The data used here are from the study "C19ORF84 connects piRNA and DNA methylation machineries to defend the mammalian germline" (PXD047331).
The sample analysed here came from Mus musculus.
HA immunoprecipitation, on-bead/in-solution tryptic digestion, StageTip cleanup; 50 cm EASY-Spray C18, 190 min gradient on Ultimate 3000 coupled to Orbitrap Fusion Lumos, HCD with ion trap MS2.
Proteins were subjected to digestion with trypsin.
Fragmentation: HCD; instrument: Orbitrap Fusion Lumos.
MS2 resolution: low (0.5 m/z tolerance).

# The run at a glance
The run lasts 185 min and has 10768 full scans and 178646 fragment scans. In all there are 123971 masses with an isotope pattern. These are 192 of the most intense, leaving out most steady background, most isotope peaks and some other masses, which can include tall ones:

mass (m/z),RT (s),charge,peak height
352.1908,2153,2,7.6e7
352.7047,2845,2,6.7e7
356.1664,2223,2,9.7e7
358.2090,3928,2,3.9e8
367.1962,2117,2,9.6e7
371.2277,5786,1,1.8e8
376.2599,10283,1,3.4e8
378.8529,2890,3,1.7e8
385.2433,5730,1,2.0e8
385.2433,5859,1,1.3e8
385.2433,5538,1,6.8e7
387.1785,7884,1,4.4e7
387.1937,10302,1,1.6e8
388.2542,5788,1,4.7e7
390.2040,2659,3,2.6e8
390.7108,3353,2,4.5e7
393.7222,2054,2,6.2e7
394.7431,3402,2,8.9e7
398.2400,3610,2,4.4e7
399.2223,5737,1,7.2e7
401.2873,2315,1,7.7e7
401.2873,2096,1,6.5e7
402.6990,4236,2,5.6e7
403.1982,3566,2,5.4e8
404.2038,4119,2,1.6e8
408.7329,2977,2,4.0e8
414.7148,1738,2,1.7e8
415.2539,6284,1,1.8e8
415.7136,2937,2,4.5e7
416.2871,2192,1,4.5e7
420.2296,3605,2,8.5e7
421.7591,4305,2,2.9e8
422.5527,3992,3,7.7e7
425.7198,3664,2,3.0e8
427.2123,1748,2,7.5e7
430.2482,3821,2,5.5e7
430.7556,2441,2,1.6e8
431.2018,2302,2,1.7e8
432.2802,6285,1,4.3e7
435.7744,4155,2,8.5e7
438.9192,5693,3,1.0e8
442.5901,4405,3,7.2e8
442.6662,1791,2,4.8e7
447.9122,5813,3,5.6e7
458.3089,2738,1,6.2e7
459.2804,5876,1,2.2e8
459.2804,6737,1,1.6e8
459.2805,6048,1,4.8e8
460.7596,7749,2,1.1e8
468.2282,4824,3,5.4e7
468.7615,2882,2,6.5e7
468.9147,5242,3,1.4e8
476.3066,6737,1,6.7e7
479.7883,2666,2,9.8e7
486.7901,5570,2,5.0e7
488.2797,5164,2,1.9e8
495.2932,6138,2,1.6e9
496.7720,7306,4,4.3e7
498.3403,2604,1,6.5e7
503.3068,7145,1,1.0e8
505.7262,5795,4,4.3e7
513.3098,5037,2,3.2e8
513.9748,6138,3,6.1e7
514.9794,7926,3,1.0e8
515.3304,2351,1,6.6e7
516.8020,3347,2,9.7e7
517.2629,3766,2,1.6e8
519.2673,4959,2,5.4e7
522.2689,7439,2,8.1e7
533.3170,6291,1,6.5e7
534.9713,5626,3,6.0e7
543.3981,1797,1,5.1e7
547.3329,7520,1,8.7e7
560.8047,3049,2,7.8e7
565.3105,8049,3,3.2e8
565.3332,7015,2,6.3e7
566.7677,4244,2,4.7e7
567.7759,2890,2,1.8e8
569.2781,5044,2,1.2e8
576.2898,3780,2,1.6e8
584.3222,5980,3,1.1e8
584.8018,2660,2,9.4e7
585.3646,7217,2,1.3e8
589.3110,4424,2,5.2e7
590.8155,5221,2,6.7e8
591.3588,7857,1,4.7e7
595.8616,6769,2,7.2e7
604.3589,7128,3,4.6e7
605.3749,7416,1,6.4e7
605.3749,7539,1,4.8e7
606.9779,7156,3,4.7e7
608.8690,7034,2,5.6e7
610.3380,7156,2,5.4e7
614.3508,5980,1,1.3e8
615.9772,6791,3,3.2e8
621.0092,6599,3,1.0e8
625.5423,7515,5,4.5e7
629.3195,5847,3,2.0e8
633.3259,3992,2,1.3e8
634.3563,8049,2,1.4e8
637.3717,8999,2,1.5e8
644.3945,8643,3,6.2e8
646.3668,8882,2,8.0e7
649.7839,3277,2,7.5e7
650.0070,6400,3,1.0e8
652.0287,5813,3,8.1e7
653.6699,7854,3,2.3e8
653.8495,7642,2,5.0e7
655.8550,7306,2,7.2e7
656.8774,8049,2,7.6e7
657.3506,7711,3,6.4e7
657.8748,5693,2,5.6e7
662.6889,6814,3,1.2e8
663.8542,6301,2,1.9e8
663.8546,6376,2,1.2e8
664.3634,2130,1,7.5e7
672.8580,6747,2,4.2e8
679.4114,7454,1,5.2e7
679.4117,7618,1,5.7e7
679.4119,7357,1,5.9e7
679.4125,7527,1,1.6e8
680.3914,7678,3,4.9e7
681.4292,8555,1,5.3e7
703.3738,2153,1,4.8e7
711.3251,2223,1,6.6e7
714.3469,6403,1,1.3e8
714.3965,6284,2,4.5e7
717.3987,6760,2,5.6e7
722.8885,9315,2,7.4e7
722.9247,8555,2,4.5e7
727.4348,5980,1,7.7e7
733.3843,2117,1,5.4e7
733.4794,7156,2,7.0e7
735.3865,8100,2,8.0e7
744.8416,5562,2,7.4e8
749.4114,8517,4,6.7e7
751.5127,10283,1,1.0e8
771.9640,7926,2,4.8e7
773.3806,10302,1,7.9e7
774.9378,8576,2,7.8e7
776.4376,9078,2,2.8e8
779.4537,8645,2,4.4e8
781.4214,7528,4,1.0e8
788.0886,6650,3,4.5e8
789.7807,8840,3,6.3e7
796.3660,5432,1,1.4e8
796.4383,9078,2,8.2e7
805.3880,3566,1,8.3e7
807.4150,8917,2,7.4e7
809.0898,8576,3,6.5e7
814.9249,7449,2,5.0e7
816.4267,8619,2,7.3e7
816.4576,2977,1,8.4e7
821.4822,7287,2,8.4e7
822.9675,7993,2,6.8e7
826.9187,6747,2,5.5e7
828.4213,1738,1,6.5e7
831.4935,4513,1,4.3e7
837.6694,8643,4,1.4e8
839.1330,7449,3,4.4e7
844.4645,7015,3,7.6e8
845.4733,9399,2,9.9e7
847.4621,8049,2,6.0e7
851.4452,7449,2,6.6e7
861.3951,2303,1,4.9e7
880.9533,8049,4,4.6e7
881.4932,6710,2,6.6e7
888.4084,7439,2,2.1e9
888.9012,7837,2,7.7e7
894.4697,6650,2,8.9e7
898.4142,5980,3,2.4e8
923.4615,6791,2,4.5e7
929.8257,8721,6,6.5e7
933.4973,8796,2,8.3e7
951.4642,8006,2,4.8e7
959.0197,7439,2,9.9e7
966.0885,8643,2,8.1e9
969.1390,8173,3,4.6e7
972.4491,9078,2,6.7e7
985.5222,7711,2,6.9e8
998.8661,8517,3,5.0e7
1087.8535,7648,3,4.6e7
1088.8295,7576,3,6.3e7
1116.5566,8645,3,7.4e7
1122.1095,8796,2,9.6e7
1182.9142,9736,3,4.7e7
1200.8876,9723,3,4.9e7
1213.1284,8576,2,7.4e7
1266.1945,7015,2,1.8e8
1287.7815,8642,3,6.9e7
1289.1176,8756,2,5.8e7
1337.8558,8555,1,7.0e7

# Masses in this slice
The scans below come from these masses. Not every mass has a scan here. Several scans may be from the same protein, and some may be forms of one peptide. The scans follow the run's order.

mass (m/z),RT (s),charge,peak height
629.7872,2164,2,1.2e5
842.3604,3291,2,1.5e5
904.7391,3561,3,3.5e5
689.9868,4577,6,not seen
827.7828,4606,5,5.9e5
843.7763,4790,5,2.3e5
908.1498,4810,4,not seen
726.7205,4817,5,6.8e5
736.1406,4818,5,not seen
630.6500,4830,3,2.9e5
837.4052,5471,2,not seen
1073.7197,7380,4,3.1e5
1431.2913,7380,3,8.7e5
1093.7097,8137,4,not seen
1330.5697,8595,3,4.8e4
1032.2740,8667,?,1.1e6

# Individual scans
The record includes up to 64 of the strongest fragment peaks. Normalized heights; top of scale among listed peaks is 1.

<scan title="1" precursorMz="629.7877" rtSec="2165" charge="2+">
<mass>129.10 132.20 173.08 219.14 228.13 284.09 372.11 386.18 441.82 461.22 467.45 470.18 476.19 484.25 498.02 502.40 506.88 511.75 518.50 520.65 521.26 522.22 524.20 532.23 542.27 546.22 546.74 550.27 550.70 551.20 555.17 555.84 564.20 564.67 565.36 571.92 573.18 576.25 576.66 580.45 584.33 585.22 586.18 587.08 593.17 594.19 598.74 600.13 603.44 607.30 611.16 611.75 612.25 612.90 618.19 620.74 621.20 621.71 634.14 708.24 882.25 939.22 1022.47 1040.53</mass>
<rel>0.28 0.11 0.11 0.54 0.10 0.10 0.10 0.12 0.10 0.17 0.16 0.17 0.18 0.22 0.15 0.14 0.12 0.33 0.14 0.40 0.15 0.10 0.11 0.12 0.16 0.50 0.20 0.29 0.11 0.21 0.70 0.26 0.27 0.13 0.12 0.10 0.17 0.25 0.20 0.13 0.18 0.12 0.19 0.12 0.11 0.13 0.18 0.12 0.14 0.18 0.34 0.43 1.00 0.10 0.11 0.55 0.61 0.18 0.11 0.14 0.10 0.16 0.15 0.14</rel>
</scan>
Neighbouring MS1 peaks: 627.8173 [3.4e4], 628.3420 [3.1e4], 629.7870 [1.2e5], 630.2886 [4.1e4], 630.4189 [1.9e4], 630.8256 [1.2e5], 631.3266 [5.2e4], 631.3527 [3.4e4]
Likeliest peptide: ASSSHHTSSGTSL
Estimated probability: 0.99
Competing matches: -
From: TP53-binding protein 1 (Tp53bp1, P70399)
Marked peaks:
132.20: y1
219.14: y2
228.13: b3-H2O
470.18: b5
520.65: b11++
607.30: b6
621.20: precursor-H2O++
708.24: b7
882.25: b9
939.22: b10
1022.47: b11-H2O
1040.53: b11

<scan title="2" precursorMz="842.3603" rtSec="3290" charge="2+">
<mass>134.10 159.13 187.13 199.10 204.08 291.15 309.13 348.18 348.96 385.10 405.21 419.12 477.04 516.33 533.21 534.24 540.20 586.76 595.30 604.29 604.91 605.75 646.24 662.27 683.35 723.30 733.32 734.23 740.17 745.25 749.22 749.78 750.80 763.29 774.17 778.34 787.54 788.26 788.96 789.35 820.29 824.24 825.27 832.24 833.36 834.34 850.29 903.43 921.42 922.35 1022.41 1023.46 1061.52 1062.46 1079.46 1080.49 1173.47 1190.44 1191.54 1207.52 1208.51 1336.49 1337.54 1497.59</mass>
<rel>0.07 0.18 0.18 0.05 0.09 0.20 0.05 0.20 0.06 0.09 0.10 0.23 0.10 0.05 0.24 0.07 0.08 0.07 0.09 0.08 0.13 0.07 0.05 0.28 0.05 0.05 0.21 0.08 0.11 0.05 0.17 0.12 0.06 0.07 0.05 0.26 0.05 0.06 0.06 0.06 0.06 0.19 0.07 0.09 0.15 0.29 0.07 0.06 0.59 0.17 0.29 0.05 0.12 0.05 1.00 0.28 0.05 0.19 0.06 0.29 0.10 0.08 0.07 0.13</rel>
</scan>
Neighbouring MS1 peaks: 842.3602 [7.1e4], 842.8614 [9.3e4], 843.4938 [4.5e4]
Likeliest peptide: SVC[Carbamidomethyl]EQ[Deamidated]GTSTAEQNSGK
Estimated probability: 0.55
Competing matches: -
From: TP53-binding protein 1 (Tp53bp1, P70399), if the peptide is right
Marked peaks:
159.13: a2
187.13: b2
204.08: y2
291.15: y3
405.21: y4
516.33: y5-NH3
533.21: y5
534.24: y5 iso1
540.20: y11++
604.91: y12++
662.27: b6 or y6
733.32: y7
734.23: y7 iso1
745.25: b7-H2O
749.22: y14++
763.29: b7
832.24: b8-H2O
834.34: y8
850.29: b8
903.43: y9-H2O
921.42: y9
922.35: y9 iso1
1022.41: y10 or b10
1061.52: y11-H2O
1079.46: y11
1080.49: y11 iso1
1190.44: y12-H2O
1208.51: y12
1497.59: y14

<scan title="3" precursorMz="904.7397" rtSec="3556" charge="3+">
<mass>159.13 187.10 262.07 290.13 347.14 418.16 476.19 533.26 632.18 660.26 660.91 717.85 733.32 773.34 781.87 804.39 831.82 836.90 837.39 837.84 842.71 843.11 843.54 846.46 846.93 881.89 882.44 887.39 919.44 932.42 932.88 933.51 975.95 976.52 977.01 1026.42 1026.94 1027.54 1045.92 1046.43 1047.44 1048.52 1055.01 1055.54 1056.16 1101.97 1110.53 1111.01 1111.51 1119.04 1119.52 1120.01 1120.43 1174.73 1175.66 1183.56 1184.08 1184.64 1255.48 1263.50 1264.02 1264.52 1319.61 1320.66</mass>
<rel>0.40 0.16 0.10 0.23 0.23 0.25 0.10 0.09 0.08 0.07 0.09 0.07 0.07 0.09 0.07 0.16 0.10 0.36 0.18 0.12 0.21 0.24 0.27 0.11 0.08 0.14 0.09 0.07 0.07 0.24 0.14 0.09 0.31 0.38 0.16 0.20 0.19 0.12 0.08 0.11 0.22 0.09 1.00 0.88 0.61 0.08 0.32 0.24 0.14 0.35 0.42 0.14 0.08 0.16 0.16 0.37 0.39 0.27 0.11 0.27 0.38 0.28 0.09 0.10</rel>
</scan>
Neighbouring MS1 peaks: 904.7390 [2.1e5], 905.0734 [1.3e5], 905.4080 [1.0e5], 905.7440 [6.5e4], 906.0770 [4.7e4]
Likeliest peptide: SVC[Carbamidomethyl]EQGTSTAEQN[Deamidated]SGKQDATVQTER
Estimated probability: 0.90
Competing matches: SVC[Carbamidomethyl]EQGTSTAEQ[Deamidated]NSGKQDATVQTER [0.05]
From: TP53-binding protein 1 (Tp53bp1, P70399)
Marked peaks (first sequence):
159.13: a2
187.10: b2
347.14: b3
476.19: b4
533.26: y4
632.18: y5
660.26: y12++
717.85: y13++
733.32: y6
781.87: y14++
804.39: y7
846.46: y15++
881.89: y16++
919.44: y8
932.88: y17++
975.95: y18++
1026.42: y19++
1045.92: y20-H2O++
1047.44: y9
1048.52: y9 iso1
1055.01: y20++
1119.04: y21++
1174.73: y22-H2O++
1183.56: y22++
1264.02: y23++
1319.61: y12

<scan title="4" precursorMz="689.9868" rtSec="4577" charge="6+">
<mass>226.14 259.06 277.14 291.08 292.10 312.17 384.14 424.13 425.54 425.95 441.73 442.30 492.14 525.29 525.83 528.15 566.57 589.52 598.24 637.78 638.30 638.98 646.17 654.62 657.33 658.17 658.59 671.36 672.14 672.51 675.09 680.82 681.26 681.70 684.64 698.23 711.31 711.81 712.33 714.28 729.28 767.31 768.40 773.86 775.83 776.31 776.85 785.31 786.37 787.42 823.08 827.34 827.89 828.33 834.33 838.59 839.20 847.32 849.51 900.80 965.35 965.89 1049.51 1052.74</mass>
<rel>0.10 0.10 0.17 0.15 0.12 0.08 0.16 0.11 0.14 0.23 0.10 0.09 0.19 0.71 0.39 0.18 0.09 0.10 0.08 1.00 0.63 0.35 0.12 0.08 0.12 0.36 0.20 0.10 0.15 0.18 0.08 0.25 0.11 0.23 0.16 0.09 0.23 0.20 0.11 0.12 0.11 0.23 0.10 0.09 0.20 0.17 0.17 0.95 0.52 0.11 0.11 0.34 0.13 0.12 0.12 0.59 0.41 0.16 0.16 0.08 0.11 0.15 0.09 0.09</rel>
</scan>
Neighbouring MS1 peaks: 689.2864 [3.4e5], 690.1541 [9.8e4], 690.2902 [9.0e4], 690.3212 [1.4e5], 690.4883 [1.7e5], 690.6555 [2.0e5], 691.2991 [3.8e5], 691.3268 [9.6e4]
Likeliest peptide: GSGEKPASAPVDDTESLHSQGEEEFEM[Oxidation]PQPPHGHVLHR
Estimated probability: 0.90
Competing matches: -
From: TP53-binding protein 1 (Tp53bp1, P70399)
Marked peaks:
312.17: y2
441.73: b10++
525.29: y9++
589.52: y10++
637.78: y11++
714.28: b8
785.31: b9
786.37: b9 iso1
1049.51: y9

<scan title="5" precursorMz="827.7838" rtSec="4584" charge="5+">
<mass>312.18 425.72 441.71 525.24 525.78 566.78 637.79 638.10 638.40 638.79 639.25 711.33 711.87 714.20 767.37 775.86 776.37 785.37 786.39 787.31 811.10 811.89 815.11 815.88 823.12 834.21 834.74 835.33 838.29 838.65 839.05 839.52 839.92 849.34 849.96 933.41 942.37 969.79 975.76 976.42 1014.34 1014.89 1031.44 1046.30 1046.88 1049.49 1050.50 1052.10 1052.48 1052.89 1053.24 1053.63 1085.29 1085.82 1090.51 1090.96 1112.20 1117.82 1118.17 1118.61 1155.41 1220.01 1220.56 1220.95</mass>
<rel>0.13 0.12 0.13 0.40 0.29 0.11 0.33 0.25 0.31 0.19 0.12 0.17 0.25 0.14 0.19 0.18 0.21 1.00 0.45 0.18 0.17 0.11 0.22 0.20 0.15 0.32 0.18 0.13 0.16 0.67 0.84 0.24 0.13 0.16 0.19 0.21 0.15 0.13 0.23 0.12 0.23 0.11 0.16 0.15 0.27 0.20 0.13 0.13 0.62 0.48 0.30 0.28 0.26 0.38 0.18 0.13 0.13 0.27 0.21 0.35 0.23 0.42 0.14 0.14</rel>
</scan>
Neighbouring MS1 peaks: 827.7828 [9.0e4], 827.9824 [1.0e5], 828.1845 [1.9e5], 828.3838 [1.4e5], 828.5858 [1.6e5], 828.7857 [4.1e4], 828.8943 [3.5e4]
Same neutral mass as scan 4, in a different charge state and at about the same time. Shared peaks include that scan's b8, b9, b10++, y2, y9, y9++ and y11++.
Likeliest peptide: GSGEKPASAPVDDTESLHSQGEEEFEM[Oxidation]PQPPHGHVLHR
Estimated probability: 0.90
Competing matches: -
From: TP53-binding protein 1 (Tp53bp1, P70399)
Marked peaks:
312.18: y2
441.71: b10++
525.24: y9++
637.79: y11++
714.20: b8
767.37: b9-H2O
785.37: b9
786.39: b9 iso1
933.41: b19++
975.76: y25+++
1049.49: y9
1050.50: y9 iso1
1052.48: y27+++
1090.51: b22++
1117.82: y29+++
1220.01: b24++

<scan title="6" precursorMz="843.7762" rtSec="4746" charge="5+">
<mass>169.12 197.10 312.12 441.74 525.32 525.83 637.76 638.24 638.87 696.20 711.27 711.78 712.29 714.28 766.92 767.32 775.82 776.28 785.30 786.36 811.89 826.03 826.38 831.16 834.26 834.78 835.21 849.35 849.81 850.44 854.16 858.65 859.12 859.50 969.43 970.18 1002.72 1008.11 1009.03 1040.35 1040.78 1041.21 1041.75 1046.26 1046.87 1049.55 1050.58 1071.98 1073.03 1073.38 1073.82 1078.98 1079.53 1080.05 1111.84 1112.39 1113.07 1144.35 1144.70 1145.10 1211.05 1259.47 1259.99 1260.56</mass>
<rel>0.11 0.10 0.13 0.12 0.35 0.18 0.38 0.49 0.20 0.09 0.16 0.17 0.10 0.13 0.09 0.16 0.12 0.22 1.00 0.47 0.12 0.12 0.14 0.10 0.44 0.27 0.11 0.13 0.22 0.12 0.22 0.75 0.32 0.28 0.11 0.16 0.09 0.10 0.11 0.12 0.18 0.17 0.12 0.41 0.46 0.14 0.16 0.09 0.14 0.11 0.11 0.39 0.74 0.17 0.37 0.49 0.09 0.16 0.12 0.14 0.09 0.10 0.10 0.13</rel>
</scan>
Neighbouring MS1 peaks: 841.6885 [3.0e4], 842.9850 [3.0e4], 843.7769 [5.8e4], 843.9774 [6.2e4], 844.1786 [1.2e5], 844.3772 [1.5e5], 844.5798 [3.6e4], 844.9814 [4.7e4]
Likeliest peptide: GSGEKPASAPVDDTESLHS[Phospho]QGEEEFEM[Oxidation]PQPPHGHVLHR
Estimated probability: 0.35
Competing matches: GSGEKPASAPVDDTES[Phospho]LHSQGEEEFEM[Oxidation]PQPPHGHVLHR [0.30]; GSGEKPASAPVDDT[Phospho]ESLHSQGEEEFEM[Oxidation]PQPPHGHVLHR [0.10]
From: TP53-binding protein 1 (Tp53bp1, P70399), if the peptide is right
Marked peaks (first sequence):
312.12: y2
441.74: b10++
525.32: y9++
638.24: y11++
711.27: b21+++ or y12++
714.28: b8
767.32: b9-H2O
785.30: b9
786.36: b9 iso1
859.12: y21+++
1040.78: y26+++
1049.55: y9
1078.98: y27+++
1111.84: y28+++ or y29-H3PO4+++
1144.35: y29+++
1259.47: b24++

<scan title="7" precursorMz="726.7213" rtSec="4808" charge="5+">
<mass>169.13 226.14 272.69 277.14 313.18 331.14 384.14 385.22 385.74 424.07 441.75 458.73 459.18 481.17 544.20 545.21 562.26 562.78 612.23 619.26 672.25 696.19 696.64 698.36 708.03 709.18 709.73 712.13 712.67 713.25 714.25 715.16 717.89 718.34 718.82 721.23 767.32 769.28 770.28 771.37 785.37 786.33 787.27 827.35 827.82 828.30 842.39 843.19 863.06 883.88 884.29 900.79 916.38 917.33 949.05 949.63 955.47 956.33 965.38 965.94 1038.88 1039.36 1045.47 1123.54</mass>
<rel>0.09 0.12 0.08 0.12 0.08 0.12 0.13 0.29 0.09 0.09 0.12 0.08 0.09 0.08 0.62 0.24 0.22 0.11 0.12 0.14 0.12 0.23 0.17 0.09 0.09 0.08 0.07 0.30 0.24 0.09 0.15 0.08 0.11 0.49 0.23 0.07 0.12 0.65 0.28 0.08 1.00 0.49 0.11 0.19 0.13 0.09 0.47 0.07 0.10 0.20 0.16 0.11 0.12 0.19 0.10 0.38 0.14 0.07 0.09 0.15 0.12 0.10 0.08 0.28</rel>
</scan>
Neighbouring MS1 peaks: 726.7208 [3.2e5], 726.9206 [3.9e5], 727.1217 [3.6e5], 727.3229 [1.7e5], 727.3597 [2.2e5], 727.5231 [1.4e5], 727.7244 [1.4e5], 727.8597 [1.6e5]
Relative to scan 4, the neutral mass is about 505.31 Da lighter. The peaks in common include scan 4's b8, b9 and b10++. Moved by the same mass, divided by the ion's charge: that scan's y9 to 544.20 (y5 here), y9++ to 272.69 (y5++ here), y11++ to 385.22 (y7++ here).
Likeliest peptide: GSGEKPASAPVDDTESLHSQGEEEFEM[Oxidation]PQPPHGH
Estimated probability: 0.90
Competing matches: -
From: TP53-binding protein 1 (Tp53bp1, P70399)
Marked peaks:
272.69: y5++
313.18: b4-H2O
331.14: b4
385.22: y7++
441.75: b10++
458.73: y8++
459.18: b5
544.20: y5
545.21: y5 iso1
672.25: y6
696.19: b8-H2O
714.25: b8
715.16: b8 iso1
721.23: b15++
769.28: y7
770.28: y7 iso1
785.37: b9
786.33: b9 iso1
883.88: y23+++
916.38: y8
1045.47: y9

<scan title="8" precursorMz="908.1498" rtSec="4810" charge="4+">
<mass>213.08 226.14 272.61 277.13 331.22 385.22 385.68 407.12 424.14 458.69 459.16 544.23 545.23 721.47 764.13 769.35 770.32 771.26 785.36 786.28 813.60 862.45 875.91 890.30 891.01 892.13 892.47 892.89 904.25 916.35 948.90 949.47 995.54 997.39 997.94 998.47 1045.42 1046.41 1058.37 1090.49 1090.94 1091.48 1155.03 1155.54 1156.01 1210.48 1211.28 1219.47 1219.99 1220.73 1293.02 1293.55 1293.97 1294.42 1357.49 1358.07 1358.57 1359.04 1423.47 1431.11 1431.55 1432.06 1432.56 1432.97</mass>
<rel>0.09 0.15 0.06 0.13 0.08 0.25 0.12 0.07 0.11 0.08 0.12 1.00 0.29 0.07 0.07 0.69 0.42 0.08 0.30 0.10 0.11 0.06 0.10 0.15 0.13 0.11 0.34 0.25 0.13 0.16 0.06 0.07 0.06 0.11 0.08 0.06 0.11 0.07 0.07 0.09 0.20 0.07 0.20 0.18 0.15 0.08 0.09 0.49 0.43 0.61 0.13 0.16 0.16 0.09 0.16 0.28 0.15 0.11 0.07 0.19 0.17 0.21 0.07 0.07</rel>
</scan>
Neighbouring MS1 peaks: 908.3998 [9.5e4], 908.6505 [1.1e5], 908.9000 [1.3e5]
Same neutral mass as scan 7, at another charge and at about the same time. Shared peaks include scan 7's b9, y5, y5++, y7, y7++, y8, y8++ and y9.
Likeliest peptide: GSGEKPASAPVDDTESLHSQGEEEFEM[Oxidation]PQPPHGH
Estimated probability: 0.90
Competing matches: -
From: TP53-binding protein 1 (Tp53bp1, P70399)
Marked peaks:
213.08: y2
272.61: y5++
331.22: b4
385.22: y7++
458.69: y8++
459.16: b5
544.23: y5
545.23: y5 iso1
769.35: y7
770.32: y7 iso1
785.36: b9
786.28: b9 iso1
813.60: b24+++
862.45: b25+++
890.30: b18++
916.35: y8
997.39: b20++
1045.42: y9
1046.41: y9 iso1
1090.94: b22++
1155.03: b23++
1210.48: y21++ or b24-H2O++
1219.47: b24++
1293.55: b25++
1358.07: b26++
1431.11: b27++

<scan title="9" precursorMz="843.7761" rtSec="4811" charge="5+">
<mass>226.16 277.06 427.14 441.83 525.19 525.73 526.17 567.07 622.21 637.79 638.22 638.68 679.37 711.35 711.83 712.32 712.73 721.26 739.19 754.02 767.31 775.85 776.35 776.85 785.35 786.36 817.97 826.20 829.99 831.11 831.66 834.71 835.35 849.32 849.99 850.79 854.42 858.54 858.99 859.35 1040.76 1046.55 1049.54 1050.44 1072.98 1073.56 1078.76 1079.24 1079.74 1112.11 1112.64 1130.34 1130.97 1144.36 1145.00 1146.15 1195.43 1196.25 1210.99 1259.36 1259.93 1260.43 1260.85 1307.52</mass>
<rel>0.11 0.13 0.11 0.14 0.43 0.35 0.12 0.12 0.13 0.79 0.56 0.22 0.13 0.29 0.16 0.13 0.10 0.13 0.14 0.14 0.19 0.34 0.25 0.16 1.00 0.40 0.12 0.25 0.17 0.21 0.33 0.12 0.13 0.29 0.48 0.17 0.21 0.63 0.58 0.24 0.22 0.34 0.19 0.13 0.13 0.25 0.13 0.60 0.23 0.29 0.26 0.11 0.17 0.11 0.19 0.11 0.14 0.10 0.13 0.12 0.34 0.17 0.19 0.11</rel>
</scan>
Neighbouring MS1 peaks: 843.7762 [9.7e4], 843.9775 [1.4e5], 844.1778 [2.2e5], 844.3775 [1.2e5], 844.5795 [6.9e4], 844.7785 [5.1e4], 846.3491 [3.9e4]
Likeliest peptide: GSGEKPASAPVDDTESLHS[Phospho]QGEEEFEM[Oxidation]PQPPHGHVLHR
Estimated probability: 0.35
Competing matches: GSGEKPASAPVDDTES[Phospho]LHSQGEEEFEM[Oxidation]PQPPHGHVLHR [0.25]; GSGEKPASAPVDDT[Phospho]ESLHSQGEEEFEM[Oxidation]PQPPHGHVLHR [0.05]; GSGEKPAS[Phospho]APVDDTESLHSQGEEEFEM[Oxidation]PQPPHGHVLHR [0.05]
From: TP53-binding protein 1 (Tp53bp1, P70399), if the peptide is right
Marked peaks (first sequence):
441.83: b10++
525.19: y9++
637.79: y11++
711.35: y12++ or b21+++
767.31: b9-H2O
775.85: y13++
785.35: b9
786.36: b9 iso1
854.42: a10
858.99: y21+++
1040.76: y26+++
1049.54: y9
1050.44: y9 iso1
1079.24: y27+++ or y28-H3PO4+++
1112.11: y28+++
1130.97: b22++
1144.36: y29+++
1195.43: b23++
1259.93: b24++

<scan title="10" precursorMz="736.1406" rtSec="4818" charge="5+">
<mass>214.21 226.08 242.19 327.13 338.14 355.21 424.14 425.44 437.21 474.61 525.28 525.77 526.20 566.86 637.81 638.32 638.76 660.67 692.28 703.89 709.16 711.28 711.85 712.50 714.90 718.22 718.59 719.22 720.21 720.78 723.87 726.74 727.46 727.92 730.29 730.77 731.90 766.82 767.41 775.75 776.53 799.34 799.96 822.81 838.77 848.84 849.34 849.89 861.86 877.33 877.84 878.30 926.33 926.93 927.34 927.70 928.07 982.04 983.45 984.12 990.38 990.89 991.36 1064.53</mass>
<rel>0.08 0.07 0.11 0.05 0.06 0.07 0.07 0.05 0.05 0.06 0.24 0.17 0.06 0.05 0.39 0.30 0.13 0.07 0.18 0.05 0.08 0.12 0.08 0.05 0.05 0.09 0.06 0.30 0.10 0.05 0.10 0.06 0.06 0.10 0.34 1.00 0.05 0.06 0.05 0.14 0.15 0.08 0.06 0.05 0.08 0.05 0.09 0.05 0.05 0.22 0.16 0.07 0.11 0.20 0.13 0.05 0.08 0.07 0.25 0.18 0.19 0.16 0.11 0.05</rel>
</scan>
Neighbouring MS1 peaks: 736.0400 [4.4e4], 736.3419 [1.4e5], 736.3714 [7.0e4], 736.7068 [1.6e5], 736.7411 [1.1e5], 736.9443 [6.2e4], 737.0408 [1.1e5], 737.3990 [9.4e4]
Compared with scan 4, this peptide measures about 458.21 Da lighter. Shared peaks include scan 4's y9++ and y11++. Shifted by that mass: scan 4's b9 to 327.13 (b4 here).
Likeliest peptide: PASAPVDDTESLHSQGEEEFEM[Oxidation]PQPPHGHVLHR
Estimated probability: 0.98
Competing matches: -
From: TP53-binding protein 1 (Tp53bp1, P70399)
Marked peaks:
327.13: b4
424.14: b5
425.44: y3
525.28: y9++
637.81: y11++
638.32: b7
711.28: y12++
718.22: y6
849.34: y14++
926.33: b18++
983.45: b10
990.38: b19++

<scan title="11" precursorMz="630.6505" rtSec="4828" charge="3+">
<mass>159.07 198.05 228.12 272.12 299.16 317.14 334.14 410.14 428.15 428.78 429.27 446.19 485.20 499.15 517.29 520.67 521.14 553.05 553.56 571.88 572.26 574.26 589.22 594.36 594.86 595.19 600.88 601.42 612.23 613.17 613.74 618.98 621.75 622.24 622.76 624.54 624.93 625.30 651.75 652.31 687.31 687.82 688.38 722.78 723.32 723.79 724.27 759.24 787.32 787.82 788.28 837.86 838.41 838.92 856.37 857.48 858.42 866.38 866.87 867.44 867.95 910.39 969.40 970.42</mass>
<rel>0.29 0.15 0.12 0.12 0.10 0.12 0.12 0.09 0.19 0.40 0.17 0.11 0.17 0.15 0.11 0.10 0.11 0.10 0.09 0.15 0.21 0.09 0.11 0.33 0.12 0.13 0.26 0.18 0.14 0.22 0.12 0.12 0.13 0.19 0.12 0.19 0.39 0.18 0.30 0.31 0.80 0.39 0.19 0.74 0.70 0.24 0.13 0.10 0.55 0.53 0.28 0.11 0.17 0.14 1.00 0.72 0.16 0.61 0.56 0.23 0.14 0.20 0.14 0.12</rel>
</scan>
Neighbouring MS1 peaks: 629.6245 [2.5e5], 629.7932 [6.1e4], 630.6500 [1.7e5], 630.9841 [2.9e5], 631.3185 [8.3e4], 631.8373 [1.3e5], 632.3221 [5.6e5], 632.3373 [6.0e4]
Likeliest peptide: not identified

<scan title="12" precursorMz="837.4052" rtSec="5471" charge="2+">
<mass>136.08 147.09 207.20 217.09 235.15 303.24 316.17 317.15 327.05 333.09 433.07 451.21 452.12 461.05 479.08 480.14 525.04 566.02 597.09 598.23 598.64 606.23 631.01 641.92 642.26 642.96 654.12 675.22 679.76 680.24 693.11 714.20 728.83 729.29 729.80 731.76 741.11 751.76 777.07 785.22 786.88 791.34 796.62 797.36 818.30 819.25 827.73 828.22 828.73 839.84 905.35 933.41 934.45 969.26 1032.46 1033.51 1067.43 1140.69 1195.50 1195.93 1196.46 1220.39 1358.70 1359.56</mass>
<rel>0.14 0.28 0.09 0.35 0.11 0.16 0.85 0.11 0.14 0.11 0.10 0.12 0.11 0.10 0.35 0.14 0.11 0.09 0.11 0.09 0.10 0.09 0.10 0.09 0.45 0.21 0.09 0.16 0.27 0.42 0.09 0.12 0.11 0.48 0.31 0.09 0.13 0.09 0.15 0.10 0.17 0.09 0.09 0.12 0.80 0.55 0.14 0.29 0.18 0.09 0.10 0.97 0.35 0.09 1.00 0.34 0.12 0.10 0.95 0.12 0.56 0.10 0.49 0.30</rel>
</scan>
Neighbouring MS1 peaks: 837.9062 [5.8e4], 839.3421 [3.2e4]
Likeliest peptide: TDVYYVDGTEVERK
Estimated probability: 0.99
Competing matches: -
From: TP53-binding protein 1 (Tp53bp1, P70399)
Marked peaks:
136.08: Imm-Y
147.09: y1
217.09: b2
303.24: y2
316.17: b3
451.21: a4
479.08: b4
480.14: b4 iso1
642.26: b5
680.24: y11++
729.29: y12++
786.88: y13++
818.30: y7
819.25: y7 iso1
933.41: y8
934.45: y8 iso1
1032.46: y9
1033.51: y9 iso1
1195.50: y10
1358.70: y11
1359.56: y11 iso1

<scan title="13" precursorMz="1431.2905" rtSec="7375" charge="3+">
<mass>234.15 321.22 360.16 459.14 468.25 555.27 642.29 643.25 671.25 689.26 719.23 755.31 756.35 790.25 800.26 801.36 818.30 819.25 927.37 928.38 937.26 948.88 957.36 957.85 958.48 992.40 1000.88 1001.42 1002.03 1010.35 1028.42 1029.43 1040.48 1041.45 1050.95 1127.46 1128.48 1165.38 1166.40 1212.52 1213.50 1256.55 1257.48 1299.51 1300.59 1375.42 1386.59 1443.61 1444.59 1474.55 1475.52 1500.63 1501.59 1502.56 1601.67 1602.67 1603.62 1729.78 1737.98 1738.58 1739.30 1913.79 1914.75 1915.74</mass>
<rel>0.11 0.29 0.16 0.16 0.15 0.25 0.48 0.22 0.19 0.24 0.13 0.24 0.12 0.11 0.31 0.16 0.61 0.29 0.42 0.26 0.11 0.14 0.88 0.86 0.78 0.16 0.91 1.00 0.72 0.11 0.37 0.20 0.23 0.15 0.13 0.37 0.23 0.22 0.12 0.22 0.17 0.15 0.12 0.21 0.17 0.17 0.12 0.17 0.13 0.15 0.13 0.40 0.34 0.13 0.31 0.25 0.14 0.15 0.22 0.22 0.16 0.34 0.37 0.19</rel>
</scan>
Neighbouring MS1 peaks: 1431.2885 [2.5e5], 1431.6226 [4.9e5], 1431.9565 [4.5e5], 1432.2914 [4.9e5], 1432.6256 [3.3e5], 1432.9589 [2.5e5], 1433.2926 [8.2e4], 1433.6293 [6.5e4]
Likeliest peptide: VTEETEEPIVEC[Carbamidomethyl]QEC[Carbamidomethyl]ETEVSPSQTGGSSGDLGDISSFSSK
Estimated probability: 0.99
Competing matches: -
From: TP53-binding protein 1 (Tp53bp1, P70399)
Marked peaks:
234.15: y2
321.22: y3
459.14: b4
468.25: y4
555.27: y5
642.29: y6
643.25: y6 iso1
671.25: b6-H2O
689.26: b6
755.31: y7
756.35: y7 iso1
790.25: a7
800.26: b7-H2O
801.36: b7-H2O iso1
818.30: b7
819.25: b7 iso1
927.37: y9
928.38: y9 iso1
948.88: y20-NH3++ or y20-H2O++
957.36: y20++
992.40: y21-NH3++ or y21-H2O++
1001.42: y21++
1010.35: b9-H2O
1028.42: b9
1029.43: b9 iso1
1040.48: y10
1041.45: y10 iso1
1050.95: y22++
1127.46: b10
1128.48: b10 iso1
1165.38: y24++
1212.52: y12
1213.50: y12 iso1
1256.55: b11
1257.48: b11 iso1
1299.51: y13
1300.59: y13 iso1
1386.59: y14
1443.61: y15
1444.59: y15 iso1
1500.63: y16
1501.59: y16 iso1
1601.67: y17
1602.67: y17 iso1
1729.78: y18
1737.98: y33++
1913.79: y20
1914.75: y20 iso1

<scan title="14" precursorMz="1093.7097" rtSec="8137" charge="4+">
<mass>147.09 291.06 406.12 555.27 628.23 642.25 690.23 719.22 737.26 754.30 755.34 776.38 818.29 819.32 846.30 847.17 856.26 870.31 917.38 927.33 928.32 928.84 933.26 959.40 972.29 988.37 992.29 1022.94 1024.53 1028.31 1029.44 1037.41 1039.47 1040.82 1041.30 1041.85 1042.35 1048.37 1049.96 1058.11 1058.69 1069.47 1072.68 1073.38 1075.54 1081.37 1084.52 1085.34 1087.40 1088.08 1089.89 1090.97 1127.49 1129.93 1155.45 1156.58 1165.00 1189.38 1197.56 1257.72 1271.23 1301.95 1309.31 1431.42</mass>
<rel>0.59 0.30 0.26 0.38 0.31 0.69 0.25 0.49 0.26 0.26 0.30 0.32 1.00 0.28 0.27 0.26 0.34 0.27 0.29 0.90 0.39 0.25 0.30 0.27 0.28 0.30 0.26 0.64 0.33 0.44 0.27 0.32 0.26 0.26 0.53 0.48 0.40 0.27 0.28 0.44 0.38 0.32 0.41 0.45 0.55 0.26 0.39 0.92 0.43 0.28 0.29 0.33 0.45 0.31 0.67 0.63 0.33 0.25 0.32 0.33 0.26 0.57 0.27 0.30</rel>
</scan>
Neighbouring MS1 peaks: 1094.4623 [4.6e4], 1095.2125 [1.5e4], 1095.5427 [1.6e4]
Likeliest peptide: VTEETEEPIVEC[Carbamidomethyl]QEC[Carbamidomethyl]ETEVSPSQTGGSS[Phospho]GDLGDISSFSSK
Estimated probability: 0.35
Competing matches: VTEETEEPIVEC[Carbamidomethyl]QEC[Carbamidomethyl]ETEVS[Phospho]PSQTGGSSGDLGDISSFSSK [0.25]; VTEETEEPIVEC[Carbamidomethyl]QEC[Carbamidomethyl]ETEVSPSQTGGS[Phospho]SGDLGDISSFSSK [0.20]; VTEETEEPIVEC[Carbamidomethyl]QEC[Carbamidomethyl]ETEVSPS[Phospho]QTGGSSGDLGDISSFSSK [0.05]
From: TP53-binding protein 1 (Tp53bp1, P70399), if the peptide is right
Marked peaks (first sequence):
147.09: y1
555.27: y5
642.25: y6
690.23: y13++
737.26: y7-H2O
755.34: y7
818.29: b7
819.32: b7 iso1
870.31: y8
917.38: b15++
927.33: y9
928.32: y9 iso1
1028.31: b9
1029.44: b9 iso1
1040.82: y21++
1069.47: precursor-H3PO4++++
1081.37: y22-H2O++
1090.97: y22++
1127.49: b10
1155.45: y11

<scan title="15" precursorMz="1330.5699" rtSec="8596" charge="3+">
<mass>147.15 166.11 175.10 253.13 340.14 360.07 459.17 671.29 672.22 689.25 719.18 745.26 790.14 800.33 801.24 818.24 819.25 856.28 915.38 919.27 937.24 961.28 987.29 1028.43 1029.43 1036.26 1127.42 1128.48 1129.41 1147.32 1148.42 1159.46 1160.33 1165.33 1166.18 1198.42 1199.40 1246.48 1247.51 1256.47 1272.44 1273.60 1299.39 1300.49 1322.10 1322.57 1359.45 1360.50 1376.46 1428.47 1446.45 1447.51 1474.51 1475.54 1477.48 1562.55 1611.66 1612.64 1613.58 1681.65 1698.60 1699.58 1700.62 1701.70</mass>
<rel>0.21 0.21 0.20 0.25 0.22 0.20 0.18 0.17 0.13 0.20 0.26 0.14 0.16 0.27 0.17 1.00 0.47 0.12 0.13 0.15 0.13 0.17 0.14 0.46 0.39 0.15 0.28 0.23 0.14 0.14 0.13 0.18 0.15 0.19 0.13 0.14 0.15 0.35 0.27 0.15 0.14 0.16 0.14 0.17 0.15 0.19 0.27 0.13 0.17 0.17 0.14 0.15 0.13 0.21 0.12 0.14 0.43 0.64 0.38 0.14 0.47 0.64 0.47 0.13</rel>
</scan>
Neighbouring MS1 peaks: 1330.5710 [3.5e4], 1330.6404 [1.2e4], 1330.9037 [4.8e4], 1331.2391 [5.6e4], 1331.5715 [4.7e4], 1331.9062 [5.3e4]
Compared with scan 13, the neutral mass is about 302.16 Da lighter. Recurring here: that scan's b4, b6, b7, b9, b10 and b11. Moved by the same mass: that scan's y4 to 166.11 (y1 here), y5 to 253.13 (y2 here), y6 to 340.14 (y3 here), y16 to 1198.42 (y13 here), y17 to 1299.39 (y14 here).
Likeliest peptide: VTEETEEPIVEC[Carbamidomethyl]QEC[Carbamidomethyl]ETEVSPSQTGGSSGDLGDISSF
Estimated probability: 0.90
Competing matches: -
From: TP53-binding protein 1 (Tp53bp1, P70399)
Marked peaks:
166.11: y1
253.13: y2
340.14: y3
459.17: b4
671.29: b6-H2O
689.25: b6
800.33: b7-H2O
801.24: b7-H2O iso1
818.24: b7
819.25: b7 iso1
915.38: b8
1028.43: b9
1127.42: b10
1128.48: b10 iso1
1198.42: y13
1256.47: b11
1299.39: y14
1611.66: y17
1681.65: y18-NH3
1698.60: y18

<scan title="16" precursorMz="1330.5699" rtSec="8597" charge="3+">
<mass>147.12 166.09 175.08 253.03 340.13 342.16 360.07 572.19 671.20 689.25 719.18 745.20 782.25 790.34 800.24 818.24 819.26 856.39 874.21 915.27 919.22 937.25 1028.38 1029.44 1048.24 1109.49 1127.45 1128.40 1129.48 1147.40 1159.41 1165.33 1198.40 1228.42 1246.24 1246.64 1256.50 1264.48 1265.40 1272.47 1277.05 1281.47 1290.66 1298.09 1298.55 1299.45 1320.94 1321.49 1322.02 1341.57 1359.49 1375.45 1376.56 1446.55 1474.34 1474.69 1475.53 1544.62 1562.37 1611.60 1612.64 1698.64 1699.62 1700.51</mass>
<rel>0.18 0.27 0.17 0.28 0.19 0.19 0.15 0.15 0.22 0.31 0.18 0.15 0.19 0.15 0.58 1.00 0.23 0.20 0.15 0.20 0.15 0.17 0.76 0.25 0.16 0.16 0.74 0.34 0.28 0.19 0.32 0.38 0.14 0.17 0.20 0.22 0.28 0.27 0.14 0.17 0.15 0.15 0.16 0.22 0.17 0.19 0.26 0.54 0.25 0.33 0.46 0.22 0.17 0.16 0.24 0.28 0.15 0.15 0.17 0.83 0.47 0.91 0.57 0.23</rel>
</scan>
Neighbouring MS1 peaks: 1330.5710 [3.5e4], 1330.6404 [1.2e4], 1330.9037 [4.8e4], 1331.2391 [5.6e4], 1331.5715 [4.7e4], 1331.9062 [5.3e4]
Same precursor as scan 15 and at about the same time. Recurring here: scan 15's b11, y1, y2, y3, y13, y14, y17 and y18.
Likeliest peptide: VTEETEEPIVEC[Carbamidomethyl]QEC[Carbamidomethyl]ETEVSPSQTGGSSGDLGDISSF
Estimated probability: 0.90
Competing matches: -
From: TP53-binding protein 1 (Tp53bp1, P70399)
Marked peaks:
166.09: y1
253.03: y2
340.13: y3
671.20: b6-H2O
689.25: b6
800.24: b7-H2O
818.24: b7
819.26: b7 iso1
915.27: b8
1028.38: b9
1029.44: b9 iso1
1109.49: b10-H2O
1127.45: b10
1128.40: b10 iso1
1198.40: y13
1256.50: b11
1281.47: y14-H2O
1299.45: y14
1544.62: b13
1611.60: y17
1612.64: y17 iso1
1698.64: y18
1699.62: y18 iso1

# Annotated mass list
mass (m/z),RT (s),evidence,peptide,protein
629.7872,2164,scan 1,ASSSHHTSSGTSL,Tp53bp1
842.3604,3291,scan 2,SVC[Carbamidomethyl]EQ[Deamidated]GTSTAEQNSGK (uncertain),"Tp53bp1, if the peptide is right"
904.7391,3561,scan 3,SVC[Carbamidomethyl]EQGTSTAEQN[Deamidated]SGKQDATVQTER (site uncertain),Tp53bp1
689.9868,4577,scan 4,GSGEKPASAPVDDTESLHSQGEEEFEM[Oxidation]PQPPHGHVLHR,Tp53bp1
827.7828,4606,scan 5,GSGEKPASAPVDDTESLHSQGEEEFEM[Oxidation]PQPPHGHVLHR,Tp53bp1
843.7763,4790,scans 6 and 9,GSGEKPASAPVDDTESLHS[Phospho]QGEEEFEM[Oxidation]PQPPHGHVLHR (only a guess),"Tp53bp1, if the peptide is right"
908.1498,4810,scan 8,GSGEKPASAPVDDTESLHSQGEEEFEM[Oxidation]PQPPHGH,Tp53bp1
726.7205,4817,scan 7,GSGEKPASAPVDDTESLHSQGEEEFEM[Oxidation]PQPPHGH,Tp53bp1
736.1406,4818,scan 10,PASAPVDDTESLHSQGEEEFEM[Oxidation]PQPPHGHVLHR,Tp53bp1
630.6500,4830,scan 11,not assigned,-
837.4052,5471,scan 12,TDVYYVDGTEVERK,Tp53bp1
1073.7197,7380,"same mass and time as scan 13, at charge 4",VTEETEEPIVEC[Carbamidomethyl]QEC[Carbamidomethyl]ETEVSPSQTGGSSGDLGDISSFSSK,Tp53bp1
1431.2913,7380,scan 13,VTEETEEPIVEC[Carbamidomethyl]QEC[Carbamidomethyl]ETEVSPSQTGGSSGDLGDISSFSSK,Tp53bp1
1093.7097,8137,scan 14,VTEETEEPIVEC[Carbamidomethyl]QEC[Carbamidomethyl]ETEVSPSQTGGSS[Phospho]GDLGDISSFSSK (only a guess),"Tp53bp1, if the peptide is right"
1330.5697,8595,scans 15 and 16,VTEETEEPIVEC[Carbamidomethyl]QEC[Carbamidomethyl]ETEVSPSQTGGSSGDLGDISSF,Tp53bp1
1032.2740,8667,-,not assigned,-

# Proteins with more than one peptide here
- Scans 1, 3, 4, 5, 7, 8, 10, 12, 13, 15 and 16: 8 peptides of TP53-binding protein 1 (Tp53bp1, P70399). These scans cover residues 1173-1235 and 1252-1318 of its 1969 residues. Scans 2, 6, 9 and 14 may belong here too.